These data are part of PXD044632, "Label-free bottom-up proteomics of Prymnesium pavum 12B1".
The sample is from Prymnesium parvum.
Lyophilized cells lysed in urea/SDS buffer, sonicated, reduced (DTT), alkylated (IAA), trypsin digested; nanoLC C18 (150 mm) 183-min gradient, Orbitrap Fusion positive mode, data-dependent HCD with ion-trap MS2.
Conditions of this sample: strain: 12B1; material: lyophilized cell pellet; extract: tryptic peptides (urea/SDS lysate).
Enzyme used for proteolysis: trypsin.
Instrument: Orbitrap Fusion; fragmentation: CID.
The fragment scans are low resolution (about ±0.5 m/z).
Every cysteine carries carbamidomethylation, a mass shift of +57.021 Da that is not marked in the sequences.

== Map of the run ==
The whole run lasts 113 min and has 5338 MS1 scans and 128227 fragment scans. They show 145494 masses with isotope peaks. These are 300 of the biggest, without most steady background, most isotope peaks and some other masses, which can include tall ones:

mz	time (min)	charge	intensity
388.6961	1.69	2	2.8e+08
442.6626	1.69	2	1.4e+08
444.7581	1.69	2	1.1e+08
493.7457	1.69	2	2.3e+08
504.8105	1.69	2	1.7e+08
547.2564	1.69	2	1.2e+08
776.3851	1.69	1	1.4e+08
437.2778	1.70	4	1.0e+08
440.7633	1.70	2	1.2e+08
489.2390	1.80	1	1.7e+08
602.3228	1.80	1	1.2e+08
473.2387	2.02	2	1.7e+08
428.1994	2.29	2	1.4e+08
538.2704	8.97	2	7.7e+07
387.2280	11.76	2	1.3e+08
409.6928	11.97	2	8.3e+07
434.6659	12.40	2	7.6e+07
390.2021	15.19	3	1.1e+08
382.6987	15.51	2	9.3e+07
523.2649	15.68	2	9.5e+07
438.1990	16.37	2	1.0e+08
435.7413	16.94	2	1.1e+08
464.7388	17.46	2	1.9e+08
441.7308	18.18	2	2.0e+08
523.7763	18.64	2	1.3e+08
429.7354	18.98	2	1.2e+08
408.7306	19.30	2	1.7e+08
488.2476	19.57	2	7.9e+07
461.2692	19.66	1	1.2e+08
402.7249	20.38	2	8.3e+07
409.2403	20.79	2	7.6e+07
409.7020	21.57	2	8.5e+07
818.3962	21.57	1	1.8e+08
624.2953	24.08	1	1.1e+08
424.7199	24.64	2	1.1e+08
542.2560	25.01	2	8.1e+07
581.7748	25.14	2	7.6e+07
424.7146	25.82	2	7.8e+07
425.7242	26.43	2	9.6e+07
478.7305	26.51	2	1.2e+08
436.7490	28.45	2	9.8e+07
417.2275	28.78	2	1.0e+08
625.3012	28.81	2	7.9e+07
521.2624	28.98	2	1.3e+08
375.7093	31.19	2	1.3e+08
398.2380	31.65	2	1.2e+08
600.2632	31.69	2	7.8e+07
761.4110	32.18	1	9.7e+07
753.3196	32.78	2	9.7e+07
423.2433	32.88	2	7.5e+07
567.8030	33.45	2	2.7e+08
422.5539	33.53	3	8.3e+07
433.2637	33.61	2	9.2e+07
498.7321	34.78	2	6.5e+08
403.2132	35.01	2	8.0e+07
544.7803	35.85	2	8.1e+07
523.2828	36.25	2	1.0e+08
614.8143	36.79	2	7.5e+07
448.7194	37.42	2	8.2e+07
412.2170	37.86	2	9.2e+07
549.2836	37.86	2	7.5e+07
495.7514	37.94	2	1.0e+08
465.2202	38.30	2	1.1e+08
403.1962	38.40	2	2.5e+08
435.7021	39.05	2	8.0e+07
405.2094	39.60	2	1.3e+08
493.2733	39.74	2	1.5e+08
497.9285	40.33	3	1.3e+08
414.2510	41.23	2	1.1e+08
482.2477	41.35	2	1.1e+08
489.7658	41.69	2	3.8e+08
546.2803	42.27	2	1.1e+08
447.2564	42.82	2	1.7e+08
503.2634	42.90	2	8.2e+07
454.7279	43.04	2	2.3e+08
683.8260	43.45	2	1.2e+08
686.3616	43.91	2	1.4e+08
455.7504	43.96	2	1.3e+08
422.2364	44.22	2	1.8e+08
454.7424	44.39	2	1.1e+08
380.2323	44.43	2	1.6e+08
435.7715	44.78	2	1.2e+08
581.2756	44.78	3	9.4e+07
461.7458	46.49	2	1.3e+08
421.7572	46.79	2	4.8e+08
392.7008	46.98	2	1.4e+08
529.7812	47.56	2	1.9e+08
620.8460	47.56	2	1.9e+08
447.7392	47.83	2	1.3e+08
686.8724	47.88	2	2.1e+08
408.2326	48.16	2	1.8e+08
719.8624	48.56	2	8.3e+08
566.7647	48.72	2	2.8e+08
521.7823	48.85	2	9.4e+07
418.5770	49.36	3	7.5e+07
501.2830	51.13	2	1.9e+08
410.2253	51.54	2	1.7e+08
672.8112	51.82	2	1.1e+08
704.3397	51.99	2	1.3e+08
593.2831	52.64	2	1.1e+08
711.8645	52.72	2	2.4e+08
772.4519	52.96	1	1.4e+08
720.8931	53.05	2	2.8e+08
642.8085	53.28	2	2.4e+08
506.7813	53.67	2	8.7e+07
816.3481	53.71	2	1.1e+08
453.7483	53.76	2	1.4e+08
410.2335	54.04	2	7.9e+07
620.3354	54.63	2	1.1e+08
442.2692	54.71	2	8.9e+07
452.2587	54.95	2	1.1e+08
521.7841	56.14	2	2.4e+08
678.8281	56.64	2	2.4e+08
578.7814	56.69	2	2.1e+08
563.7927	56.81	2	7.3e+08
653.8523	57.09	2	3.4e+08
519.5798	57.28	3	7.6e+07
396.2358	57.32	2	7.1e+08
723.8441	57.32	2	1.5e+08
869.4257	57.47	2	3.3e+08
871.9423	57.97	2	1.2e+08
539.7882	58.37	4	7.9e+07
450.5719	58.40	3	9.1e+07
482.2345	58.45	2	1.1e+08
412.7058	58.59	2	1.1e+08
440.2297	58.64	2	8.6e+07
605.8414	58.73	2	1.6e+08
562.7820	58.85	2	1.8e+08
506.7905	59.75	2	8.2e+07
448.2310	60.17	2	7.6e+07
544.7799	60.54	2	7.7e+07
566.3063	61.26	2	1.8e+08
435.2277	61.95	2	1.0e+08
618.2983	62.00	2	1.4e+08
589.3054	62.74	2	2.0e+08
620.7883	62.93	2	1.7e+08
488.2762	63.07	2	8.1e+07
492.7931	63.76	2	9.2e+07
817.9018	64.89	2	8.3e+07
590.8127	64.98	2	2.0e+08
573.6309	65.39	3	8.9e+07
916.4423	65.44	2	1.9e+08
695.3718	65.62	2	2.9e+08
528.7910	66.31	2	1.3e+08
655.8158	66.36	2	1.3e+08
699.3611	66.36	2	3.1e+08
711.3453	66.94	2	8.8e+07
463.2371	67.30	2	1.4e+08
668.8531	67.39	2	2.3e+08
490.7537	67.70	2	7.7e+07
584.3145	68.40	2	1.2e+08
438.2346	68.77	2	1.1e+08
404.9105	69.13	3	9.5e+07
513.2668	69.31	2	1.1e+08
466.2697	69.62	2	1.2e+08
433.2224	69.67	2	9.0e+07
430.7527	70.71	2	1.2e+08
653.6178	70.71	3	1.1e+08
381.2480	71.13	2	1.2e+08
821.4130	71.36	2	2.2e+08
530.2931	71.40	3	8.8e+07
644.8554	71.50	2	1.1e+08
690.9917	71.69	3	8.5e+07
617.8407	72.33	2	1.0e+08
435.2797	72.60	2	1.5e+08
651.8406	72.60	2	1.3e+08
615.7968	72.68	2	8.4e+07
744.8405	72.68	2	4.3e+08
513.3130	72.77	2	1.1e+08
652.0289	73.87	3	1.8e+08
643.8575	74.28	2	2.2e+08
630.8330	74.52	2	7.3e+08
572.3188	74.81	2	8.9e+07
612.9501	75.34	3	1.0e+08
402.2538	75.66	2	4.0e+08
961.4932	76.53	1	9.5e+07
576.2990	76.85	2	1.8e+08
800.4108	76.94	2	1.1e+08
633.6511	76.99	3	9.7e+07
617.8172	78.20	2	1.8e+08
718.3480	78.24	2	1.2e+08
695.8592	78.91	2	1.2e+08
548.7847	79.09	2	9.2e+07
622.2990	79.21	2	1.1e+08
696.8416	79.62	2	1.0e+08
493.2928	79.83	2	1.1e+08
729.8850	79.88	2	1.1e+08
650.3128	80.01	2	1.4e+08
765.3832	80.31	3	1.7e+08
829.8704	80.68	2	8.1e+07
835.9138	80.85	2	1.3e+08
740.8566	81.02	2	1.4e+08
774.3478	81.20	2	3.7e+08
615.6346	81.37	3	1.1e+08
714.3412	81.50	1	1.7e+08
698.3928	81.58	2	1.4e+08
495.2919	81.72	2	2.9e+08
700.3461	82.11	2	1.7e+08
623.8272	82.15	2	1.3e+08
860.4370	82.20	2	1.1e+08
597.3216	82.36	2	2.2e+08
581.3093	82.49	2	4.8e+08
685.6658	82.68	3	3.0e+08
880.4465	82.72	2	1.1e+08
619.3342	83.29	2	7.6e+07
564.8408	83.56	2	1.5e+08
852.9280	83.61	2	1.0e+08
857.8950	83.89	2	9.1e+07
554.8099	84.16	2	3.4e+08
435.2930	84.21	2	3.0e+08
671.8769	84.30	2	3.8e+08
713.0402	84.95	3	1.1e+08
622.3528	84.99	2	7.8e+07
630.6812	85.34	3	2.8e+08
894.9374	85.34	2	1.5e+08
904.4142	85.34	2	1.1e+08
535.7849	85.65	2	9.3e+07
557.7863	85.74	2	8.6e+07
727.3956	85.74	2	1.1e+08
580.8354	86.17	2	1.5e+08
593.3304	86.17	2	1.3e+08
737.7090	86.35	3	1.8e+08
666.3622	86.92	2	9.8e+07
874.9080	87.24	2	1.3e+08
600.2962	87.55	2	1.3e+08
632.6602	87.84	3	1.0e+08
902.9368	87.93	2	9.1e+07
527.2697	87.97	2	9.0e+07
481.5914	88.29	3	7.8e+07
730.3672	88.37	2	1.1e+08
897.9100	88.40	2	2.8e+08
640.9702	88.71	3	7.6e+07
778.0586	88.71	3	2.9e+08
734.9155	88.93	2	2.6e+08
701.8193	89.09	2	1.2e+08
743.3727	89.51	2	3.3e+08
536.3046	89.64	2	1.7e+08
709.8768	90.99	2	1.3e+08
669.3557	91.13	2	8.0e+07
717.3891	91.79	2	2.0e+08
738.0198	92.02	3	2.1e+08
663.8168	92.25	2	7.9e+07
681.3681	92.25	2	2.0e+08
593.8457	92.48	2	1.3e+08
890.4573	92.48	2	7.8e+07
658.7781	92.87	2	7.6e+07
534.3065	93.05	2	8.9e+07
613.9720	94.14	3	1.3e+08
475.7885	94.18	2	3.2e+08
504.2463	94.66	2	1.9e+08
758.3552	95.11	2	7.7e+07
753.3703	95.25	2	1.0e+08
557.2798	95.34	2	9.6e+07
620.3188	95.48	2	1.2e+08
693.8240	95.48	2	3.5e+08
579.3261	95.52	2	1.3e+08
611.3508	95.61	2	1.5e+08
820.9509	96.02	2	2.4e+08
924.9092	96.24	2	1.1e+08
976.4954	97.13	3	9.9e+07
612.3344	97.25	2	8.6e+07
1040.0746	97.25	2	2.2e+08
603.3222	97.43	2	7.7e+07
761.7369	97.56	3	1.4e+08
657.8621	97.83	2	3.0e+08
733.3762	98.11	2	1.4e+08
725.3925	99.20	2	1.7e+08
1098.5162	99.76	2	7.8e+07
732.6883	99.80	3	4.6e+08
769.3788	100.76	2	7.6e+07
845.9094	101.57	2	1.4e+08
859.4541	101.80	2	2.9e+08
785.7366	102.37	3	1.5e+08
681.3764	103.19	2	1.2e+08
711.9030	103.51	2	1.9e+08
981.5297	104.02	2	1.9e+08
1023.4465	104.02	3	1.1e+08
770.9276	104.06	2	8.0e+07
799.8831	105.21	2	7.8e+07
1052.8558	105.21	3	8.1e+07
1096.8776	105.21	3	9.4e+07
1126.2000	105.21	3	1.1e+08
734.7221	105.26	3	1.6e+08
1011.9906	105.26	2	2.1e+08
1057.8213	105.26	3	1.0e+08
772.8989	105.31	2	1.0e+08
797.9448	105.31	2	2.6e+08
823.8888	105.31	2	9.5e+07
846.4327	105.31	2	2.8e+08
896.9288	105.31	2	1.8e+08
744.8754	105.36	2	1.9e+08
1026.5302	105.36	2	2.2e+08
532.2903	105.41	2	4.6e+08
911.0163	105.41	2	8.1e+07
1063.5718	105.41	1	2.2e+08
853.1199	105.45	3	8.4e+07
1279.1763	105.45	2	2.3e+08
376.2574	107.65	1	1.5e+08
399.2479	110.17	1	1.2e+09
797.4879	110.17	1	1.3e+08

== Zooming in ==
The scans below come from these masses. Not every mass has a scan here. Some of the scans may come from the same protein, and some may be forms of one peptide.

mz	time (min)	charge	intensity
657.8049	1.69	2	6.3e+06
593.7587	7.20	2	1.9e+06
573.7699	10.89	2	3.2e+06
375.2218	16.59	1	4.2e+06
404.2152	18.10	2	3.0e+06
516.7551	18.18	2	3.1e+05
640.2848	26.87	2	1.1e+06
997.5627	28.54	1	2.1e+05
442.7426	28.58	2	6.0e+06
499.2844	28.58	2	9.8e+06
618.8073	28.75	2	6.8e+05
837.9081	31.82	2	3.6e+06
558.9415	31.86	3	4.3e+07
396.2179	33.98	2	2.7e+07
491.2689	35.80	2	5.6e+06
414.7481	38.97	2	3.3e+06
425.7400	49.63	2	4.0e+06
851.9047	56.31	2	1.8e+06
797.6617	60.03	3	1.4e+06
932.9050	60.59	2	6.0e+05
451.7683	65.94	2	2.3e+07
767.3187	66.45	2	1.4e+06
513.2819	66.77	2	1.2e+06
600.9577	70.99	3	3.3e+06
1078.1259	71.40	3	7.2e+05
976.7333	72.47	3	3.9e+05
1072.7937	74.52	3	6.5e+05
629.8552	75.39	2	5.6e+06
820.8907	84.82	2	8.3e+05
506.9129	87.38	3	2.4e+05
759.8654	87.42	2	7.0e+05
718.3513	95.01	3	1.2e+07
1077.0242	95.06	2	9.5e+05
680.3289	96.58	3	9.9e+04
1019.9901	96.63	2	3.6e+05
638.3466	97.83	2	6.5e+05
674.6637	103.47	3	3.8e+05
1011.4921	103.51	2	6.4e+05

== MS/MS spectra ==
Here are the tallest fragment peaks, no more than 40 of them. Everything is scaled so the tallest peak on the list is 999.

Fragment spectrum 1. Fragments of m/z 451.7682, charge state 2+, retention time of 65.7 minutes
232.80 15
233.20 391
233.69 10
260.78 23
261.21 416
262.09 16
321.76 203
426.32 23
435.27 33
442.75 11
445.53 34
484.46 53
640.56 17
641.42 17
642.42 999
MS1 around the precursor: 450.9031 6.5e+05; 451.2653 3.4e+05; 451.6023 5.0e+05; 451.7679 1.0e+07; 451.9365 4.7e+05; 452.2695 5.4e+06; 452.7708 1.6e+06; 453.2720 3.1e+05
Peak identities: 233.20 [a2], 261.21 [b2], 321.76 [y6²⁺], 642.42 [y6]
Interpretation: FIPEVIGK
Match probability: 25%

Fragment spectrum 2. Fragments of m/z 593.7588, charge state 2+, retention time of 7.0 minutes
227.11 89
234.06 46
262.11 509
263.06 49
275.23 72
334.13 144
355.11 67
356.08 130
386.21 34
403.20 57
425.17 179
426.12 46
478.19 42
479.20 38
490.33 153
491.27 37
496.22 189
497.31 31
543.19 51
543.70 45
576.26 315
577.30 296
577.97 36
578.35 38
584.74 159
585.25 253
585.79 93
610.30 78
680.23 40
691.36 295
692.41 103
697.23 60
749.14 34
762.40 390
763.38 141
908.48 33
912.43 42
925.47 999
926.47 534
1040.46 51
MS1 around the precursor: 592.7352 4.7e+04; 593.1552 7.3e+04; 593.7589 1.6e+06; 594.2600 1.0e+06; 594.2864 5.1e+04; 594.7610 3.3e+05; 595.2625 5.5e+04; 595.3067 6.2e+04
Peak identities: 234.06 [a2], 262.11 [b2], 275.23 [y2], 386.21 [y3-NH3], 403.20 [y3], 425.17 [b3], 426.12 [b3+i], 478.19 [b4-H2O], 490.33 [y4], 491.27 [y4+i], 496.22 [b4], 497.31 [b4+i], 543.19 [y9²⁺], 577.30 [y5], 584.74 [p-H2O²⁺], 610.30 [b5], 680.23 [b6-NH3], 691.36 [y6], 692.41 [y6+i], 697.23 [b6], 762.40 [y7], 763.38 [y7+i], 908.48 [y8-NH3], 912.43 [b8], 925.47 [y8], 926.47 [y8+i], 1040.46 [b9]
Interpretation: TCYANSSQQK
Match probability: 99%

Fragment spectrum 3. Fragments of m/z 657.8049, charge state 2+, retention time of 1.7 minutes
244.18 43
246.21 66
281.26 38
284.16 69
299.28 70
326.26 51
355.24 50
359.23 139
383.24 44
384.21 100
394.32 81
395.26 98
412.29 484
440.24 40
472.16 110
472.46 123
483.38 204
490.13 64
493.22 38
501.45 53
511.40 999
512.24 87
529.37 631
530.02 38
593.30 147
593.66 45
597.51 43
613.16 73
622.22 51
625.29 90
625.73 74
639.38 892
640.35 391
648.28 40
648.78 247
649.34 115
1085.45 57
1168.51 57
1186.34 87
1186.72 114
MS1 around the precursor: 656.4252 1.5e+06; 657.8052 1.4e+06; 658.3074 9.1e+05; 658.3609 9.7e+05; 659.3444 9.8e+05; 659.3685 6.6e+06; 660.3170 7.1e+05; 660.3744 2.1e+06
Peak identities: 472.16 [y4-H2O], 490.13 [y4], 593.66 [y10²⁺], 648.78 [p-H2O²⁺], 1085.45 [y9], 1186.34 [y10]
Interpretation: KTCYANSSQQK
Match probability: 90%

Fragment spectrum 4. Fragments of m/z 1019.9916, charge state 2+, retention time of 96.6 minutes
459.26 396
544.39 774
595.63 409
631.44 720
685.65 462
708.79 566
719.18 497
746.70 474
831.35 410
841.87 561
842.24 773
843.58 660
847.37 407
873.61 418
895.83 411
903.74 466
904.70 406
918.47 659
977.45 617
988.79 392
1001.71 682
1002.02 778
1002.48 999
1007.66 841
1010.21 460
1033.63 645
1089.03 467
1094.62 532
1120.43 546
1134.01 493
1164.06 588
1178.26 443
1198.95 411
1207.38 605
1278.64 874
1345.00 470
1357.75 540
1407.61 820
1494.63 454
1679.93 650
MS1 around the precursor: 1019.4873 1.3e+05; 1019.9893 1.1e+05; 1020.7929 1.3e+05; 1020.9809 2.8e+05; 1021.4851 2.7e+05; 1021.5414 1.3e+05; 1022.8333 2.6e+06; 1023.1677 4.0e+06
Peak identities: 544.39 [y5], 631.44 [y6 or b5], 831.35 [b7], 873.61 [y8], 918.47 [b8], 1010.21 [p-H2O²⁺], 1033.63 [y9], 1120.43 [y10], 1207.38 [y11], 1278.64 [y12], 1407.61 [y13 or b12], 1494.63 [b13]
Interpretation: EIM(ox)LQEASSCELSALVNK via the M+1 peak
Match probability: 90%

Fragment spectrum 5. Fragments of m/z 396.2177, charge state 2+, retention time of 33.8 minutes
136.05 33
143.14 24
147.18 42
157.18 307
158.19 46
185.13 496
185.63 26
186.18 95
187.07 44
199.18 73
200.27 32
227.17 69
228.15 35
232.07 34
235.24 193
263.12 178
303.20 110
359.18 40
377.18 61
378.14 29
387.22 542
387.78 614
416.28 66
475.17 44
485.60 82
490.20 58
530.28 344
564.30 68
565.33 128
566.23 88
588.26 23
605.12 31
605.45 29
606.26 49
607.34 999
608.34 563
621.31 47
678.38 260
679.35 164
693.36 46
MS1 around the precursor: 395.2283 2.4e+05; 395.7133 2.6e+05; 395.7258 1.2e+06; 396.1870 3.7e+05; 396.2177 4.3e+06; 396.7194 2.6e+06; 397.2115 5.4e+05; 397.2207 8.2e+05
Peak identities: 147.18 [y1], 157.18 [a2], 185.13 [b2], 387.22 [p-H2O²⁺], 607.34 [y5], 678.38 [y6]
Interpretation: IASEMLK
Match probability: 75%

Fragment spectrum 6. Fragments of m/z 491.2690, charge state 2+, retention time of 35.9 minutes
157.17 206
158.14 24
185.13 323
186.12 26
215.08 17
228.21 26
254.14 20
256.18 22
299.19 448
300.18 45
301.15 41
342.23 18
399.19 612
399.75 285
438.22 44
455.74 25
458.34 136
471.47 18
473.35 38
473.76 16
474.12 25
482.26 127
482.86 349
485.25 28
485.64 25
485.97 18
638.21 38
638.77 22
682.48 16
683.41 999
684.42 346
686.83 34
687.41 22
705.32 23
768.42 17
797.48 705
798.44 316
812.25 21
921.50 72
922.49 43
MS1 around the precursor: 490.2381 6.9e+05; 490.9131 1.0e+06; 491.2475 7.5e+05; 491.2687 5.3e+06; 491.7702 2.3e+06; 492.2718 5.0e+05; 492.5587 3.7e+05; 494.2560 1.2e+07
Peak identities: 157.17 [a2], 185.13 [b2], 299.19 [b3], 399.19 [y8²⁺], 455.74 [y9²⁺], 482.26 [p-H2O²⁺], 683.41 [y7], 684.42 [y7+i], 797.48 [y8], 798.44 [y8+i]
Interpretation: ALNPDAVGPK
Match probability: 99%

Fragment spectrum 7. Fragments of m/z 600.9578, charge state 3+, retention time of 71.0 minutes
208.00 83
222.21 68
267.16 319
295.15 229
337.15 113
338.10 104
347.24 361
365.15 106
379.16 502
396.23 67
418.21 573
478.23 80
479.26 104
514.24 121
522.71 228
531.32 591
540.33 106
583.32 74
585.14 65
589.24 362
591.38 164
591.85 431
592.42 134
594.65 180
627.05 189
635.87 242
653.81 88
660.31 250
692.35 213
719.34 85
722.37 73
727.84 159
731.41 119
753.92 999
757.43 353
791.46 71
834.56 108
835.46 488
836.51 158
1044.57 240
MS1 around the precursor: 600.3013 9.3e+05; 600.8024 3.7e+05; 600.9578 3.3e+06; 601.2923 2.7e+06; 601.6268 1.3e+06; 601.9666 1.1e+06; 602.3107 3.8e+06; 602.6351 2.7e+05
Peak identities: 267.16 [a2], 295.15 [b2], 347.24 [y3], 379.16 [y7²⁺], 418.21 [y4], 522.71 [b9²⁺], 531.32 [y5], 627.05 [b11-H2O²⁺], 635.87 [b11²⁺], 653.81 [y12²⁺], 660.31 [y6], 692.35 [b12²⁺], 719.34 [b13-NH3²⁺ or b13-H2O²⁺], 727.84 [b13²⁺], 753.92 [y14²⁺], 757.43 [y7], 835.46 [y15²⁺], 1044.57 [b9]
Interpretation: MYSLLHANNPELAGDR
Match probability: 99%

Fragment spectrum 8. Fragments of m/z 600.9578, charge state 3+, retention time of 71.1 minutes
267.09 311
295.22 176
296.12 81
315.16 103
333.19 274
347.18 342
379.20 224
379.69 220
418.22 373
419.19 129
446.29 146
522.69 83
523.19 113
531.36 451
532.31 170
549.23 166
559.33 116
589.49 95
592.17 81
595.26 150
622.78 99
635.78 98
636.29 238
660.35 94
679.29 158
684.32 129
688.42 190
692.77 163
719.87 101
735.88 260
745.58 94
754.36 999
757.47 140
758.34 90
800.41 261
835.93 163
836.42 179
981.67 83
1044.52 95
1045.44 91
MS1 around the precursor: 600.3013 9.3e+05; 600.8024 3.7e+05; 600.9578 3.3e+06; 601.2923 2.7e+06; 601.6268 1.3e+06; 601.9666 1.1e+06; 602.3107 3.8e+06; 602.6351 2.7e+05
Same precursor as scan 7 and at about the same time. Shared peaks include scan 7's b9²⁺, b11²⁺, y3, y4, y5, y6, y7 and y14²⁺.
Peak identities: 267.09 [a2], 295.22 [b2], 347.18 [y3], 418.22 [y4], 419.19 [y4+i], 522.69 [b9²⁺], 531.36 [y5], 532.31 [y5+i], 595.26 [p-H2O³⁺], 635.78 [b11²⁺], 660.35 [y6], 754.36 [y14²⁺], 757.47 [y7], 758.34 [y7+i], 1044.52 [b9]
Interpretation: MYSLLHANNPELAGDR
Match probability: 90%

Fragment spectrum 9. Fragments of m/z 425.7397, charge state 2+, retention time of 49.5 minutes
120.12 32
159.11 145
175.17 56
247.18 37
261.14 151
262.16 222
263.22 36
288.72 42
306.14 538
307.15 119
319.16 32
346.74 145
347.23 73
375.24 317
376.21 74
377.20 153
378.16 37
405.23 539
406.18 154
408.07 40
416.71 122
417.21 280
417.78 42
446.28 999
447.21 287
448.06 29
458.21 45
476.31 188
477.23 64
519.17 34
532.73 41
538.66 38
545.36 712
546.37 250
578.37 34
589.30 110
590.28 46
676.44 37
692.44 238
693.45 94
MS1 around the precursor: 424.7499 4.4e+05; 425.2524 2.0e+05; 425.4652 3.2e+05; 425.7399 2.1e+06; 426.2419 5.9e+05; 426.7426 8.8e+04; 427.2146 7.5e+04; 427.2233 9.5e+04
Peak identities: 120.12 [immonium F], 159.11 [b2], 175.17 [y1], 262.16 [y2], 306.14 [b3], 346.74 [y6²⁺], 375.24 [y3], 376.21 [y3+i], 377.20 [a4], 405.23 [b4], 406.18 [b4+i], 416.71 [p-H2O²⁺], 446.28 [y4], 447.21 [y4+i], 458.21 [b5-H2O], 476.31 [b5], 477.23 [b5+i], 545.36 [y5], 546.37 [y5+i], 589.30 [b6], 590.28 [b6+i], 676.44 [b7], 692.44 [y6], 693.45 [y6+i]
Interpretation: TGFVAISR
Match probability: 99%

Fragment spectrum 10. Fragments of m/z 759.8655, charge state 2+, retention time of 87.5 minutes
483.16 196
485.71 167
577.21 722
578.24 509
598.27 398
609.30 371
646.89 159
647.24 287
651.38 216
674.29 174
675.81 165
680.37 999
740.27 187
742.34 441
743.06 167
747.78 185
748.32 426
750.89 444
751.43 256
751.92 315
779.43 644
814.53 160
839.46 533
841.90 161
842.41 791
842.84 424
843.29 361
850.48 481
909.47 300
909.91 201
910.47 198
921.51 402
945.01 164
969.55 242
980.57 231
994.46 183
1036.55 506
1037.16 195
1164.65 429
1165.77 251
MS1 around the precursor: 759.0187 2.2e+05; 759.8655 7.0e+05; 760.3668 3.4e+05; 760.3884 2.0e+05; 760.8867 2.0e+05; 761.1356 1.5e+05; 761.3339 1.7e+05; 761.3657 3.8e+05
Peak identities: 483.16 [b4], 598.27 [b5], 609.30 [y5], 651.38 [b6-H2O], 675.81 [y12²⁺], 680.37 [y6], 740.27 [b7], 750.89 [p-H2O²⁺], 779.43 [y7], 839.46 [b8], 850.48 [y8], 921.51 [y9], 1036.55 [y10], 1164.65 [y11], 1165.77 [y11+i]
Interpretation: PAWQDAAVAAYEAR
Match probability: 90%

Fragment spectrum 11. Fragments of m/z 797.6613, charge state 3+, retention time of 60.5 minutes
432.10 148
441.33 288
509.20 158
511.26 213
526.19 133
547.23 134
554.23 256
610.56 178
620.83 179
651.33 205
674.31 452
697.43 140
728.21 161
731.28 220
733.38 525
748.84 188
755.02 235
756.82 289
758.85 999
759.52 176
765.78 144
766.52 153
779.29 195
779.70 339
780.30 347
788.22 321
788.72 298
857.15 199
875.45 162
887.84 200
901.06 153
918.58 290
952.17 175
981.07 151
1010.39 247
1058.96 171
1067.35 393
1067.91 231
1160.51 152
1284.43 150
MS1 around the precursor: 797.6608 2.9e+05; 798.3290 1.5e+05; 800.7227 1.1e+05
Peak identities: 432.10 [y4], 674.31 [y6], 728.21 [b7-H2O or b13-H2O²⁺], 758.85 [y13²⁺], 875.45 [b8], 887.84 [y15²⁺], 918.58 [y8], 1010.39 [y17²⁺], 1067.35 [y18²⁺], 1160.51 [y20²⁺]
Interpretation: AGEDDEEEPEKDEDEELDLGK
Match probability: 90%

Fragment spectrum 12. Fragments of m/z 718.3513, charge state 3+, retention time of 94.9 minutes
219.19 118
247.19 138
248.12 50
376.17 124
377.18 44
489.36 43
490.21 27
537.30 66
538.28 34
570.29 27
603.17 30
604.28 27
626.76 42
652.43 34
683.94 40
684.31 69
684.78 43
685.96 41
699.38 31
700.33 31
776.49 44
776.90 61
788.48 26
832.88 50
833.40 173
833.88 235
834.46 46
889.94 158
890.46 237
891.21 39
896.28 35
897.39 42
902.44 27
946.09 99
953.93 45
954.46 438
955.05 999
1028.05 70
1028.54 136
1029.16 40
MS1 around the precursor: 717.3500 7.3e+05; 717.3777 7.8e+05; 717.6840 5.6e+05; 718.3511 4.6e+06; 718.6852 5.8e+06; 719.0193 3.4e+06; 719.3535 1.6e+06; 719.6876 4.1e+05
Peak identities: 219.19 [a2], 247.19 [b2], 376.17 [b3], 377.18 [b3+i], 489.36 [b4], 537.30 [y4], 603.17 [b5], 652.43 [y5], 683.94 [y11²⁺], 699.38 [b6-NH3], 832.88 [y14²⁺], 889.94 [y15²⁺], 896.28 [y7], 902.44 [b8], 954.46 [y16²⁺]
Interpretation: VFEINLADLNKDEDQAYR
Match probability: 99%

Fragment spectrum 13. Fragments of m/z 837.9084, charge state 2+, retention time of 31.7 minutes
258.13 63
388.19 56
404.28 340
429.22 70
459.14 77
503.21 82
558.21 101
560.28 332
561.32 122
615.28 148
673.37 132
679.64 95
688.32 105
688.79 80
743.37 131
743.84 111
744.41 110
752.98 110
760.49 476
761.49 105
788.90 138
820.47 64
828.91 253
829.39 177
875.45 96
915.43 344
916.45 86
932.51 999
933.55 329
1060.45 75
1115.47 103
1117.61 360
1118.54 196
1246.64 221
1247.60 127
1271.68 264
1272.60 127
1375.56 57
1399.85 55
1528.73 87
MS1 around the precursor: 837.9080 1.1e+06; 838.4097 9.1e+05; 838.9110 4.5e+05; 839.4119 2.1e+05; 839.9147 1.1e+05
Peak identities: 258.13 [y2-H2O], 404.28 [y4], 429.22 [b4], 503.21 [y5], 558.21 [b5], 560.28 [y6], 561.32 [y6+i], 615.28 [b6], 673.37 [y7], 688.32 [y14²⁺], 743.37 [b7], 743.84 [y15-H2O²⁺], 752.98 [y15²⁺], 760.49 [y8], 761.49 [y8+i], 828.91 [p-H2O²⁺], 875.45 [y9], 915.43 [b9], 916.45 [b9+i], 932.51 [y10], 933.55 [y10+i], 1060.45 [y11], 1115.47 [b11], 1117.61 [y12], 1118.54 [y12+i], 1246.64 [y13], 1247.60 [y13+i], 1271.68 [b13], 1272.60 [b13+i], 1375.56 [y14], 1399.85 [b15], 1528.73 [b16]
Interpretation: VAEEEGKGDSLGVGAEK
Match probability: 99%

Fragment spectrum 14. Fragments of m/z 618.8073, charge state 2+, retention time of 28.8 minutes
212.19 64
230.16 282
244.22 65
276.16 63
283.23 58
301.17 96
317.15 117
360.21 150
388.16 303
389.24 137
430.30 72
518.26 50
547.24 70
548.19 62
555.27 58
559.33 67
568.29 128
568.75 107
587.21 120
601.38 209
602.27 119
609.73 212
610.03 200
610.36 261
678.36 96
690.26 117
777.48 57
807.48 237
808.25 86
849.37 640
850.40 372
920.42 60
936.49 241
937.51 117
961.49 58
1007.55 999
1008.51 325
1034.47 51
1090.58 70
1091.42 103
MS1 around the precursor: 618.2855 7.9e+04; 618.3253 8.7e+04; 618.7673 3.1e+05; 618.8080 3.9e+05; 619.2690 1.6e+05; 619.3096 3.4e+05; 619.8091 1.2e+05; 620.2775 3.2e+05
Peak identities: 212.19 [b2-H2O], 230.16 [b2], 276.16 [y2], 283.23 [b3-H2O], 301.17 [b3], 389.24 [y3], 430.30 [b4], 547.24 [y5], 559.33 [b5], 568.29 [y10²⁺], 609.73 [p-H2O²⁺], 678.36 [y6], 690.26 [b6], 777.48 [b7], 807.48 [y7], 936.49 [y8], 937.51 [y8+i], 961.49 [b9], 1007.55 [y9], 1008.51 [y9+i], 1090.58 [b10]
Interpretation: TKAEEMSALEK
Match probability: 99%

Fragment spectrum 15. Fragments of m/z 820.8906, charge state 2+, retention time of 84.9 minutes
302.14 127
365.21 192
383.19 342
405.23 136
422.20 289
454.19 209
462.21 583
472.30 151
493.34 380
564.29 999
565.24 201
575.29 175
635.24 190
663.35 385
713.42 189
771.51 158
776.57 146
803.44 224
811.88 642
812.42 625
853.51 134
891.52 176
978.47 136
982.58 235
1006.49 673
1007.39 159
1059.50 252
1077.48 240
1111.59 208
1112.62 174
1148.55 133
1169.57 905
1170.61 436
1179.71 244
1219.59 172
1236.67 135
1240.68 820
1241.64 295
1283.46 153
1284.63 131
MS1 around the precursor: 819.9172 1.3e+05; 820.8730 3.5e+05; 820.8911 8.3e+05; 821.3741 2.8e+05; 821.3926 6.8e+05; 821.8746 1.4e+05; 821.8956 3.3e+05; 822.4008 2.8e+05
Peak identities: 302.14 [b3], 365.21 [y3], 383.19 [b4-H2O], 405.23 [y4-NH3], 422.20 [y4], 454.19 [b5-H2O], 472.30 [b5], 493.34 [y5], 564.29 [y6], 565.24 [y6+i], 635.24 [b6], 663.35 [y7], 776.57 [y8 or y15-H2O²⁺], 811.88 [p-H2O²⁺], 891.52 [y9], 978.47 [b9], 1006.49 [y10], 1007.39 [y10+i], 1059.50 [b10-H2O], 1077.48 [b10], 1148.55 [b11], 1169.57 [y11], 1170.61 [y11+i], 1219.59 [b12], 1240.68 [y12], 1241.64 [y12+i]
Interpretation: AETVAYDDLVAAGSMK
Match probability: 99%

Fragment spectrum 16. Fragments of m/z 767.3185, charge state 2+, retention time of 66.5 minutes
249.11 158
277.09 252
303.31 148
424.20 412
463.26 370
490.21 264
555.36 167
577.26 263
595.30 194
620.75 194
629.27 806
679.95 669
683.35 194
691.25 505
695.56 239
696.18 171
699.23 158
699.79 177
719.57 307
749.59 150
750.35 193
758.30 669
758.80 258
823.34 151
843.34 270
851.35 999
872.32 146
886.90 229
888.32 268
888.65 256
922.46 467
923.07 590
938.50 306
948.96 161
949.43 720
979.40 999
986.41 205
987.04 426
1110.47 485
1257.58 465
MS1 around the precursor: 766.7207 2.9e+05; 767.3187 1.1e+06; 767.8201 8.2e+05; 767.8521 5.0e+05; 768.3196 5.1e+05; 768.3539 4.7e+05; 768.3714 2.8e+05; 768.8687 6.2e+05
Peak identities: 249.11 [a2], 277.09 [b2], 303.31 [y3], 424.20 [b3], 463.26 [y4], 490.21 [y8²⁺], 555.36 [b4], 577.26 [y5], 629.27 [y10²⁺], 683.35 [b5], 691.25 [y6], 758.30 [p-H2O²⁺], 843.34 [b6], 851.35 [y7], 979.40 [y8], 1110.47 [y9], 1257.58 [y10]
Interpretation: LYFMQCNNCGAR
Match probability: 99%

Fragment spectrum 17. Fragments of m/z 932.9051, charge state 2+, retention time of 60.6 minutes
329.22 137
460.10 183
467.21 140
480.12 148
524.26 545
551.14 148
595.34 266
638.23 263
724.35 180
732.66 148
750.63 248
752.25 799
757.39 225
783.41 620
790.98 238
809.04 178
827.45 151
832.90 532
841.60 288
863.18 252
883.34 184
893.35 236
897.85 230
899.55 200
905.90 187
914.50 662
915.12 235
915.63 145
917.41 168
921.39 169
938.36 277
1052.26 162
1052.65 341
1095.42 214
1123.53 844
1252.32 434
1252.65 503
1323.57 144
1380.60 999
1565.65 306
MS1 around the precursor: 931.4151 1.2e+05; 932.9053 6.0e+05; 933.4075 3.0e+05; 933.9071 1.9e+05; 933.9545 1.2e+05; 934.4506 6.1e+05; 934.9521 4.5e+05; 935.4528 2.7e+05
Peak identities: 329.22 [a4], 467.21 [b5-H2O], 480.12 [y4], 524.26 [b6-H2O], 551.14 [y5], 595.34 [b7-H2O], 638.23 [y6], 724.35 [b8-H2O], 752.25 [y7], 783.41 [y15²⁺], 832.90 [y16²⁺], 921.39 [y8-NH3], 938.36 [y8], 1052.65 [y9], 1095.42 [b11-H2O], 1123.53 [y10], 1252.65 [y11], 1323.57 [y12], 1380.60 [y13], 1565.65 [y15]
Interpretation: EAVGQGAEANWNSASMDK
Match probability: 99%

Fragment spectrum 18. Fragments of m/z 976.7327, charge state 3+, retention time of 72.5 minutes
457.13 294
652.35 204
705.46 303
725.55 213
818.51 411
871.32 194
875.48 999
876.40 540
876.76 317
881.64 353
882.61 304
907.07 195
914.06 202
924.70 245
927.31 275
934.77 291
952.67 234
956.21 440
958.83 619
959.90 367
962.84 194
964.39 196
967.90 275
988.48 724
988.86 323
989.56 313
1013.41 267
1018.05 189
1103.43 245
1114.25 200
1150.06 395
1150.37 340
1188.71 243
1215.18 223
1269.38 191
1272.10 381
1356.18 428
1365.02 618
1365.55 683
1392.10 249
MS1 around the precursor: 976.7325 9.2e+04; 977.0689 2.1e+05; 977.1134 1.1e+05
Peak identities: 927.31 [b9-H2O], 934.77 [y16²⁺], 1114.25 [y19²⁺], 1150.06 [y20²⁺], 1272.10 [y22²⁺], 1365.55 [y24²⁺]
Interpretation: AQGEDEAEDDGEAEEQEEETLDFSKK
Match probability: 60%

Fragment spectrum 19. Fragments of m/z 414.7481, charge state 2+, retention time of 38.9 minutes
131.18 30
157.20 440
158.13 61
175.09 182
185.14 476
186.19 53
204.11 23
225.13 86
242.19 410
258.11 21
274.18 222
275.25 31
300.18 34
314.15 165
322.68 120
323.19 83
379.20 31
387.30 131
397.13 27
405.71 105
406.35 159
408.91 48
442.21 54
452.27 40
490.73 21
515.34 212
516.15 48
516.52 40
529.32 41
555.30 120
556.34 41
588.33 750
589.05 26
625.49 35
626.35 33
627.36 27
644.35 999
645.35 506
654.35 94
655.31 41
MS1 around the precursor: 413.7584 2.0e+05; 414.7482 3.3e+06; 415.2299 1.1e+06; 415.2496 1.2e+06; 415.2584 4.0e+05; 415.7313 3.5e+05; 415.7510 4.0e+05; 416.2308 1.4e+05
Peak identities: 157.20 [a2], 175.09 [y1], 185.14 [b2], 258.11 [y4²⁺], 274.18 [y2], 314.15 [b3], 322.68 [y5²⁺], 379.20 [y6²⁺], 387.30 [y3], 405.71 [p-H2O²⁺], 442.21 [b4], 515.34 [y4], 516.15 [y4+i], 555.30 [b5], 556.34 [b5+i], 644.35 [y5], 645.35 [y5+i], 654.35 [b6], 655.31 [b6+i]
Interpretation: AIEQIVR
Match probability: 90%

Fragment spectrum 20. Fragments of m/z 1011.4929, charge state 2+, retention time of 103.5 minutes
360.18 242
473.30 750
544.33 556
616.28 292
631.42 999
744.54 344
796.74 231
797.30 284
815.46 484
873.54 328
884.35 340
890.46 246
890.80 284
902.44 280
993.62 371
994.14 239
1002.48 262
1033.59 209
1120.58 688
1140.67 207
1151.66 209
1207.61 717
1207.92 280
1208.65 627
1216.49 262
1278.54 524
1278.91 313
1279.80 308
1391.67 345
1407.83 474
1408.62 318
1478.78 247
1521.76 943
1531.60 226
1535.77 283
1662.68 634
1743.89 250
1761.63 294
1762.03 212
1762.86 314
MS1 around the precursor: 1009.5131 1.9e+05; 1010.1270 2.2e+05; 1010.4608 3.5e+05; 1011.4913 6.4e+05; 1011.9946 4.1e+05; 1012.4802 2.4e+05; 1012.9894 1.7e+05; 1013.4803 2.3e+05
Peak identities: 360.18 [y3], 473.30 [y4], 544.33 [y5], 631.42 [y6], 744.54 [y7], 797.30 [b7-H2O], 815.46 [b7], 873.54 [y8], 890.80 [y16²⁺], 902.44 [b8], 1002.48 [p-H2O²⁺], 1033.59 [y9], 1120.58 [y10], 1207.61 [y11], 1278.54 [b11 or y12], 1391.67 [b12], 1407.83 [y13], 1478.78 [b13], 1531.60 [b14-H2O], 1535.77 [y14], 1662.68 [b15], 1743.89 [b16-H2O], 1762.03 [b16 or y16-H2O]
Interpretation: EIMLQEASSCELSALVNK
Match probability: 99%

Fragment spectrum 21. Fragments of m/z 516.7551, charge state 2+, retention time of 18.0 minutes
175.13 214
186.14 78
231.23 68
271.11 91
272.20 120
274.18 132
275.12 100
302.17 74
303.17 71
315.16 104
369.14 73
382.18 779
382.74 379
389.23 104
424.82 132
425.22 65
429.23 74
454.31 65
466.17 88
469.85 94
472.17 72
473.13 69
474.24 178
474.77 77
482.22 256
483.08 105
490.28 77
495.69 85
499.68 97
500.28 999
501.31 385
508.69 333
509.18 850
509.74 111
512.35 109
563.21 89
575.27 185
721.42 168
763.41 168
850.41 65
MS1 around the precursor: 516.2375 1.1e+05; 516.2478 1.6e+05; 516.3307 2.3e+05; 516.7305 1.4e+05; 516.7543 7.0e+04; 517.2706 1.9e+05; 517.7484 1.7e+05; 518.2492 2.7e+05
Peak identities: none
Interpretation: unidentified

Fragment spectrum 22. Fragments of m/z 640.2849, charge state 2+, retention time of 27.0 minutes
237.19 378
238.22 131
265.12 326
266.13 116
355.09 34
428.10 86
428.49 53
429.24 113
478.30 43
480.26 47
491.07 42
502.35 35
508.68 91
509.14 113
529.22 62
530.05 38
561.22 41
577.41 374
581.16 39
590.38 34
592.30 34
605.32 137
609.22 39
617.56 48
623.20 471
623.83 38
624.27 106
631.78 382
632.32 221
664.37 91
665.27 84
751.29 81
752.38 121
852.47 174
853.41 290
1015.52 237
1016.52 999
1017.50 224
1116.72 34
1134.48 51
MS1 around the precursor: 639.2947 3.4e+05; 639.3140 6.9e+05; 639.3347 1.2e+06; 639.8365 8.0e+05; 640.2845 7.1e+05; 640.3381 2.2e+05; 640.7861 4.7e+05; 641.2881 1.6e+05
Peak identities: 237.19 [a2], 265.12 [b2], 428.10 [b3], 478.30 [y4], 508.68 [y9²⁺], 529.22 [b4], 664.37 [y6], 751.29 [y7], 852.47 [y8], 1015.52 [y9]
Interpretation: TYYTSGETETK
Match probability: 99%

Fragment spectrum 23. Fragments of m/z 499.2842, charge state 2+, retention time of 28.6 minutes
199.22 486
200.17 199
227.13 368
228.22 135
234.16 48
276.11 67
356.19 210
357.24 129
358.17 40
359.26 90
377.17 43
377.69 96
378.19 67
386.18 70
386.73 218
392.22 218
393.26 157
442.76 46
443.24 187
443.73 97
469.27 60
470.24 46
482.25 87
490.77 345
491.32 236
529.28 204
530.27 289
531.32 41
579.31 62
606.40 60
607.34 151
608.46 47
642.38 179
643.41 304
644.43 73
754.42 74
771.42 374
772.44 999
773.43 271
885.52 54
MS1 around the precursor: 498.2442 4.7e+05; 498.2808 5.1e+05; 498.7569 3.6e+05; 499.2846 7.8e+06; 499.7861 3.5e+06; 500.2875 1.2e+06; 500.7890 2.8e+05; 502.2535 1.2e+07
Peak identities: 199.22 [a2], 227.13 [b2], 234.16 [y2], 356.19 [b3], 377.17 [y7-H2O²⁺], 386.18 [y7²⁺], 392.22 [y4], 443.24 [y8²⁺], 469.27 [b4], 490.77 [p-H2O²⁺], 529.28 [y5], 606.40 [b5], 642.38 [y6], 754.42 [y7-NH3], 771.42 [y7]
Interpretation: LLEIHGTSK
Match probability: 99%

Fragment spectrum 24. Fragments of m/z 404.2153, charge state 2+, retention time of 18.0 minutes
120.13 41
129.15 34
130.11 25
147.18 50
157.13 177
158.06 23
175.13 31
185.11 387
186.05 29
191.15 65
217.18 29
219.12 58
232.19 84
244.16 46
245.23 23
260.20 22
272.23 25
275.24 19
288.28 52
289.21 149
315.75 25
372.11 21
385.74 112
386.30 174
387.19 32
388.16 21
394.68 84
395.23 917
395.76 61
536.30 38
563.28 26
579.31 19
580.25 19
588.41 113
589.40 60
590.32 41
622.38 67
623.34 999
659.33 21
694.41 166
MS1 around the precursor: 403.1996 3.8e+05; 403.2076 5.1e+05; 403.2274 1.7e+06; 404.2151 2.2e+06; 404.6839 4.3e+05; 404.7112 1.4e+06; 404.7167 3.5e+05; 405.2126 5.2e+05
Peak identities: 129.15 [y1-H2O], 147.18 [y1], 157.13 [a2], 185.11 [b2], 244.16 [a3], 260.20 [y2], 272.23 [b3], 395.23 [p-H2O²⁺], 536.30 [y4], 623.34 [y5], 694.41 [y6]
Interpretation: IASEM(ox)LK
Match probability: 95%

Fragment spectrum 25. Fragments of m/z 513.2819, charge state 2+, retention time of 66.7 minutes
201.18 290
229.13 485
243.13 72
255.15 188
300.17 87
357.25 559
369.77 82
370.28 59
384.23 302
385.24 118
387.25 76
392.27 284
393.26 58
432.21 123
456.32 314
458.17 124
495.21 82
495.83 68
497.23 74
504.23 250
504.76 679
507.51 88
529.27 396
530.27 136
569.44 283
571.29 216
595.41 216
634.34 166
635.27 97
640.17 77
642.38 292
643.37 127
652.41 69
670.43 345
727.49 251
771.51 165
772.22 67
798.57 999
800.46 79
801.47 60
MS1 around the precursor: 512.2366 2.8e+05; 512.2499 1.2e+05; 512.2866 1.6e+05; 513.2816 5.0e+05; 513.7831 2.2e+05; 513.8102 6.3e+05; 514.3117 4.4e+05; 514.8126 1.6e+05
Against scan 23, the neutral mass is about 28.00 Da heavier. Shared peaks include scan 23's y4, y5, y6 and y7. Moved by the same mass: scan 23's b2 to 255.15, b3 to 384.23, b4 to 497.23, b5 to 634.34.
Peak identities: 255.15 [b2], 384.23 [b3], 392.27 [y4], 393.26 [y4+i], 497.23 [b4], 504.76 [p-H2O²⁺], 529.27 [y5], 530.27 [y5+i], 634.34 [b5], 642.38 [y6], 643.37 [y6+i], 771.51 [y7]
Interpretation: (fo)-LLEIHGTSK
Match probability: 75%

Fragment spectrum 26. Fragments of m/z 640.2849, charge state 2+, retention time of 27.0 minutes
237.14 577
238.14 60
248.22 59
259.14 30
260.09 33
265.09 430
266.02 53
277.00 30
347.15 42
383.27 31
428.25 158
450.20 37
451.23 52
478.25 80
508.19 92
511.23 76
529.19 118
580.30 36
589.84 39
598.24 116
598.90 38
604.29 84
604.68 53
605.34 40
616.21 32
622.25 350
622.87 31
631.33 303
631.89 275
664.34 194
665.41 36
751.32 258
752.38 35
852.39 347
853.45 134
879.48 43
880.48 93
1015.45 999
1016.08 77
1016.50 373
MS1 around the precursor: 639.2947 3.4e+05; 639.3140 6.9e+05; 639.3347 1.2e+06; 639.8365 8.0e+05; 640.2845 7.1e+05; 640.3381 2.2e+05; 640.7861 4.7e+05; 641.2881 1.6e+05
The same precursor as scan 22 and at about the same time. Shared peaks include scan 22's b3, b4, y4, y6, y7, y8, y9 and y9²⁺.
Peak identities: 237.14 [a2], 248.22 [y2], 265.09 [b2], 428.25 [b3], 478.25 [y4], 508.19 [y9²⁺], 511.23 [b4-H2O], 529.19 [b4], 589.84 [y10²⁺], 598.24 [b5-H2O], 616.21 [b5], 631.33 [p-H2O²⁺], 664.34 [y6], 665.41 [y6+i], 751.32 [y7], 752.38 [y7+i], 852.39 [y8], 853.45 [y8+i], 1015.45 [y9]
Interpretation: TYYTSGETETK
Match probability: 99%

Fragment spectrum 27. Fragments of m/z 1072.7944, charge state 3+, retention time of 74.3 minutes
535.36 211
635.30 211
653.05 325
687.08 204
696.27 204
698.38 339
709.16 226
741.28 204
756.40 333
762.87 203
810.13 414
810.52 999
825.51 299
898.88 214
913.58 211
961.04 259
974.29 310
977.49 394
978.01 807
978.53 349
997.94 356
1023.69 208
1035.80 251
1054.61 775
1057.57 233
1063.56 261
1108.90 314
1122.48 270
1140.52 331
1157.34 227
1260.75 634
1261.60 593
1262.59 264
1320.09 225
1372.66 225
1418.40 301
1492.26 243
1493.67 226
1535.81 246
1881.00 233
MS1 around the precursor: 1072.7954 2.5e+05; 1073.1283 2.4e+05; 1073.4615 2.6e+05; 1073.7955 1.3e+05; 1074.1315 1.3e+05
Peak identities: 696.27 [y6], 756.40 [b7-H2O], 825.51 [y7], 961.04 [y18²⁺], 974.29 [b9], 1122.48 [y10-H2O or y21²⁺], 1140.52 [y10], 1157.34 [y22²⁺], 1260.75 [b24²⁺], 1492.26 [b28²⁺], 1535.81 [b29²⁺ or y28-H2O²⁺]
Interpretation: AGEEEEEEAPPKAEPAPAEDEADELDFSSK
Match probability: 90%

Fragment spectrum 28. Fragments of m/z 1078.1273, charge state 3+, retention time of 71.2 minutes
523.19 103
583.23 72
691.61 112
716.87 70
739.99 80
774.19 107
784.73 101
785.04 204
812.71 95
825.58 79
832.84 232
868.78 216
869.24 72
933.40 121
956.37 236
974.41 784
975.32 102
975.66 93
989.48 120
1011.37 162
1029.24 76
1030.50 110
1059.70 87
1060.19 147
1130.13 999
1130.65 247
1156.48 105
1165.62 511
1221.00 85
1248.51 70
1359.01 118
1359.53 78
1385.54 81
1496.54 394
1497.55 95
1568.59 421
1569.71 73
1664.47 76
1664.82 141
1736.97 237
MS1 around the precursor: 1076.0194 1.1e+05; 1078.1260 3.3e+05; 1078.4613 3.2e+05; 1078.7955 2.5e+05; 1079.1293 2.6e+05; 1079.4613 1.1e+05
Peak identities: 583.23 [y5], 774.19 [b7], 785.04 [y14²⁺], 832.84 [b16²⁺], 868.78 [y16²⁺], 933.40 [y17²⁺], 956.37 [b9-H2O], 974.41 [b9], 975.32 [b9+i], 989.48 [b19²⁺], 1011.37 [y9], 1130.13 [y21²⁺], 1156.48 [y22-H2O²⁺], 1165.62 [y22²⁺], 1221.00 [y23-H2O²⁺], 1359.01 [y25²⁺], 1496.54 [b14], 1497.55 [b14+i], 1568.59 [y14], 1569.71 [y14+i], 1664.47 [b16]
Interpretation: AGEEEEEEAPPKAEPAP(ox)AEDEADELDFSSK
Match probability: 35%

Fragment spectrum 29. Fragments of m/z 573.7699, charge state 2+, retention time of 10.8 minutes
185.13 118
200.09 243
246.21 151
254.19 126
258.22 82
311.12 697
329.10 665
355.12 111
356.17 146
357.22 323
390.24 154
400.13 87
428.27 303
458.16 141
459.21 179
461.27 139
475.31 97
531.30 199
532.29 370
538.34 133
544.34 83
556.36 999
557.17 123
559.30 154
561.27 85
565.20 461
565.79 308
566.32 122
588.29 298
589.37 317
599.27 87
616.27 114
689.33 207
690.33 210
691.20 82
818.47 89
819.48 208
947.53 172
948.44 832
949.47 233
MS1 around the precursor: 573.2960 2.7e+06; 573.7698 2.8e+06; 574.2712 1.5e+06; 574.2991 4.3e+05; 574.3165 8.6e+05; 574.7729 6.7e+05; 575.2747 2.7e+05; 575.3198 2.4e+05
Peak identities: 200.09 [b2], 246.21 [y2], 311.12 [b3-H2O], 329.10 [b3], 458.16 [b4], 531.30 [y5], 538.34 [y10²⁺], 559.30 [b5], 565.20 [p-H2O²⁺], 588.29 [y6], 599.27 [b6-NH3], 616.27 [b6], 689.33 [y7], 818.47 [y8], 947.53 [y9]
Interpretation: AQEETGPSTAR
Match probability: 99%

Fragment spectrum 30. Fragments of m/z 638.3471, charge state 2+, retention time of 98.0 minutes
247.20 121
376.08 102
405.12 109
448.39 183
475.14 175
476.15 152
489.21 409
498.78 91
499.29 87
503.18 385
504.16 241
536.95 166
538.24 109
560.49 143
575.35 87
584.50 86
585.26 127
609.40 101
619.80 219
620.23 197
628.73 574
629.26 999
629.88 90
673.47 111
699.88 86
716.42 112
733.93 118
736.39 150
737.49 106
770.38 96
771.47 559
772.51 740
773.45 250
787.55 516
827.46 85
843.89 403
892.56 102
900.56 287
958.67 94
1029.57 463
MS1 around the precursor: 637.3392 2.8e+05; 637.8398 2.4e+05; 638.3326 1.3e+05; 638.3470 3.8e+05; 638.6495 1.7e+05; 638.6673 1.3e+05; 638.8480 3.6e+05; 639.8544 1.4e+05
Peak identities: 247.20 [b2], 376.08 [b3], 489.21 [y4 or b4], 560.49 [y5], 585.26 [b5-H2O], 629.26 [p-H2O²⁺], 673.47 [y6], 716.42 [b6], 770.38 [b7-NH3 or y7-NH3], 787.55 [y7], 900.56 [y8], 1029.57 [y9]
Interpretation: VFEINLADLNK
Match probability: 99%

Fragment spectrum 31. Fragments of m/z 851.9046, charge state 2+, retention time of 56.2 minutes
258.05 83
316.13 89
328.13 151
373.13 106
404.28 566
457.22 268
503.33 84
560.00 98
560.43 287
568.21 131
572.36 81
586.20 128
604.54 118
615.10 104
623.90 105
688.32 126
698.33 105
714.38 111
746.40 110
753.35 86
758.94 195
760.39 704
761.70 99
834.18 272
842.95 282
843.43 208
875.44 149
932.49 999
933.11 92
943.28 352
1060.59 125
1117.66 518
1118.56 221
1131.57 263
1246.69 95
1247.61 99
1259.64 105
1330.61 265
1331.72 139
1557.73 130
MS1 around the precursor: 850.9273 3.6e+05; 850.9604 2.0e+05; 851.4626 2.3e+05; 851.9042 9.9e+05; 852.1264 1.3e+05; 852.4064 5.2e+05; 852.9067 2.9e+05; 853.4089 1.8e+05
Relative to scan 13, this peptide measures about 27.99 Da heavier. Shared peaks include scan 13's y6, y8, y9, y10, y11, y12, y13 and y14²⁺. Moved by the same mass: scan 13's b4 to 457.22, b5 to 586.20, b9 to 943.28.
Peak identities: 328.13 [b3], 404.28 [y4], 457.22 [b4], 503.33 [y5], 560.43 [y6], 568.21 [b5-H2O], 572.36 [b11²⁺], 586.20 [b5], 623.90 [y13²⁺], 688.32 [y14²⁺], 714.38 [b15²⁺], 753.35 [b7-H2O], 760.39 [y8], 842.95 [p-H2O²⁺], 875.44 [y9], 932.49 [y10], 943.28 [b9], 1060.59 [y11], 1117.66 [y12], 1118.56 [y12+i], 1246.69 [y13], 1557.73 [y16-H2O]
Interpretation: (fo)-VAEEEGKGDSLGVGAEK
Match probability: 85%

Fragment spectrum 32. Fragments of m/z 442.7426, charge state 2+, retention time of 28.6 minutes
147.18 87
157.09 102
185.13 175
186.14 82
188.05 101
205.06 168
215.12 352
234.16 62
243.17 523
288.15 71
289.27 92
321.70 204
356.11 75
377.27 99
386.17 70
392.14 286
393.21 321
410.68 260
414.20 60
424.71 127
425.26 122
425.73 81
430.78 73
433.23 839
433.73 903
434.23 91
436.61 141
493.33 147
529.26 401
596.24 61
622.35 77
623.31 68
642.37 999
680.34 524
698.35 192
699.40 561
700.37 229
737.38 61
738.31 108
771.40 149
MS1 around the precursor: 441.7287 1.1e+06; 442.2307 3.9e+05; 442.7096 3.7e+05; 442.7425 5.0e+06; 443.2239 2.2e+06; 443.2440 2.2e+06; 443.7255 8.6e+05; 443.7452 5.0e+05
Against scan 23, the neutral mass is about 113.08 Da lighter. The two peak together, so the shorter may have broken off the longer in the ion source. Shared peaks include that scan's y2, y4, y5, y6, y7 and y7²⁺. Moved by the same mass: that scan's b3 to 243.17 (b2 here), b4 to 356.11 (b3 here), b5 to 493.33 (b4 here).
Peak identities: 147.18 [y1], 215.12 [a2], 234.16 [y2], 243.17 [b2], 321.70 [y6²⁺], 356.11 [b3], 386.17 [y7²⁺], 392.14 [y4], 433.73 [p-H2O²⁺], 493.33 [b4], 529.26 [y5], 642.37 [y6], 738.31 [b7], 771.40 [y7]
Interpretation: LEIHGTSK
Match probability: 99%

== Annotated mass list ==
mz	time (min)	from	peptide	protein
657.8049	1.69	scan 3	KTCYANSSQQK	Small ribosomal subunit protein eS1 (A0AB34IT31)
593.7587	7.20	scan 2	TCYANSSQQK	Small ribosomal subunit protein eS1 (A0AB34IT31)
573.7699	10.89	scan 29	AQEETGPSTAR	Solute carrier family 35 member B1 (A0AB34K7H5)
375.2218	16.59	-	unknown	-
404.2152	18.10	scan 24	IASEM(ox)LK	Small ribosomal subunit protein eS1 (A0AB34IT31)
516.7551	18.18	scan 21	unknown	-
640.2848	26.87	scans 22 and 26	TYYTSGETETK	Obg-like ATPase 1 (A0AB34KC67)
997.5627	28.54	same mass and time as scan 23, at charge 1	LLEIHGTSK	Small ribosomal subunit protein eS1 (A0AB34IT31)
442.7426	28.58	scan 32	LEIHGTSK	Small ribosomal subunit protein eS1 (A0AB34IT31)
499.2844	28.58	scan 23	LLEIHGTSK	Small ribosomal subunit protein eS1 (A0AB34IT31)
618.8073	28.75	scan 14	TKAEEMSALEK	Obg-like ATPase 1 (A0AB34KC67)
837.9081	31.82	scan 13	VAEEEGKGDSLGVGAEK	Small ribosomal subunit protein eS1 (A0AB34IT31)
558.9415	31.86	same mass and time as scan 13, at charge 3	VAEEEGKGDSLGVGAEK	Small ribosomal subunit protein eS1 (A0AB34IT31)
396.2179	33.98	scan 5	IASEMLK (uncertain)	Small ribosomal subunit protein eS1 (A0AB34IT31), if the peptide is right
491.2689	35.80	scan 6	ALNPDAVGPK	Solute carrier family 35 member B1 (A0AB34K7H5)
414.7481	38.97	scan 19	AIEQIVR	Translation initiation factor IF2/IF5 domain-containing protein (A0AB34J7V1)
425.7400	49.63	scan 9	TGFVAISR	Translation initiation factor IF2/IF5 domain-containing protein (A0AB34J7V1)
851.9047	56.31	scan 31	(fo)-VAEEEGKGDSLGVGAEK	Small ribosomal subunit protein eS1 (A0AB34IT31)
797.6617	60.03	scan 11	AGEDDEEEPEKDEDEELDLGK	Translation initiation factor IF2/IF5 domain-containing protein (A0AB34J7V1)
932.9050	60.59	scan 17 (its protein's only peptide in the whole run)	EAVGQGAEANWNSASMDK	Methyltransferase FkbM domain-containing protein (A0AB34J1R5) (rests on one peptide)
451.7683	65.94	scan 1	FIPEVIGK (only a guess)	Small ribosomal subunit protein eS1 (A0AB34IT31), if the peptide is right
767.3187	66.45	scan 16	LYFMQCNNCGAR	Translation initiation factor IF2/IF5 domain-containing protein (A0AB34J7V1)
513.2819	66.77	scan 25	(fo)-LLEIHGTSK (uncertain)	Small ribosomal subunit protein eS1 (A0AB34IT31), if the peptide is right
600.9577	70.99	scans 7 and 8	MYSLLHANNPELAGDR	Translation initiation factor IF2/IF5 domain-containing protein (A0AB34J7V1)
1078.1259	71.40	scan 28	AGEEEEEEAPPKAEPAP(ox)AEDEADELDFSSK (only a guess)	Translation initiation factor IF2/IF5 domain-containing protein (A0AB34J7V1), if the peptide is right
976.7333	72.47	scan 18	AQGEDEAEDDGEAEEQEEETLDFSKK (uncertain)	Translation initiation factor IF2/IF5 domain-containing protein (A0AB34J7V1), if the peptide is right
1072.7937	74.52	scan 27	AGEEEEEEAPPKAEPAPAEDEADELDFSSK	Translation initiation factor IF2/IF5 domain-containing protein (A0AB34J7V1)
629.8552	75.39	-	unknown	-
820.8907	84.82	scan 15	AETVAYDDLVAAGSMK	Obg-like ATPase 1 (A0AB34KC67)
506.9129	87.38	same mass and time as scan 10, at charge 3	PAWQDAAVAAYEAR	-
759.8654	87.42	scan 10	PAWQDAAVAAYEAR	-
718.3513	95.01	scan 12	VFEINLADLNKDEDQAYR	Small ribosomal subunit protein eS1 (A0AB34IT31)
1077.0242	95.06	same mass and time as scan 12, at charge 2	VFEINLADLNKDEDQAYR	Small ribosomal subunit protein eS1 (A0AB34IT31)
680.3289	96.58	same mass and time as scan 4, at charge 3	EIM(ox)LQEASSCELSALVNK via the M+1 peak	Small ribosomal subunit protein eS1 (A0AB34IT31)
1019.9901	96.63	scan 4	EIM(ox)LQEASSCELSALVNK via the M+1 peak	Small ribosomal subunit protein eS1 (A0AB34IT31)
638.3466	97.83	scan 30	VFEINLADLNK	Small ribosomal subunit protein eS1 (A0AB34IT31)
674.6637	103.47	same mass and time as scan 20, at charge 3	EIMLQEASSCELSALVNK	Small ribosomal subunit protein eS1 (A0AB34IT31)
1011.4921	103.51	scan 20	EIMLQEASSCELSALVNK	Small ribosomal subunit protein eS1 (A0AB34IT31)

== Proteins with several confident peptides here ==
- Scans 2, 3, 4, 12, 13, 20, 23, 24, 30, 31 and 32: 9 peptides of Small ribosomal subunit protein eS1 (AB1Y20_008454, A0AB34IT31). These scans cover residues 56-62, 65-82, 152-162, 170-187, 228-236 and 245-261 of its 270 residues. Scans 1, 5 and 25 may belong here too.
- Scans 6 and 29: 2 peptides of Solute carrier family 35 member B1 (AB1Y20_009763, A0AB34K7H5). These scans cover residues 78-87 and 232-242 of its 243 residues.
- Scans 7, 8, 9, 11, 16, 19 and 27: 6 peptides of Translation initiation factor IF2/IF5 domain-containing protein (AB1Y20_003655, A0AB34J7V1). These scans cover residues 54-83, 126-146, 214-229, 296-302, 327-338 and 346-353 of its 362 residues. Scans 18 and 28 may belong here too.
- Scans 14, 15, 22 and 26: 3 peptides of Obg-like ATPase 1 (AB1Y20_001491, A0AB34KC67). These scans cover residues 198-208, 325-335 and 363-378 of its 407 residues.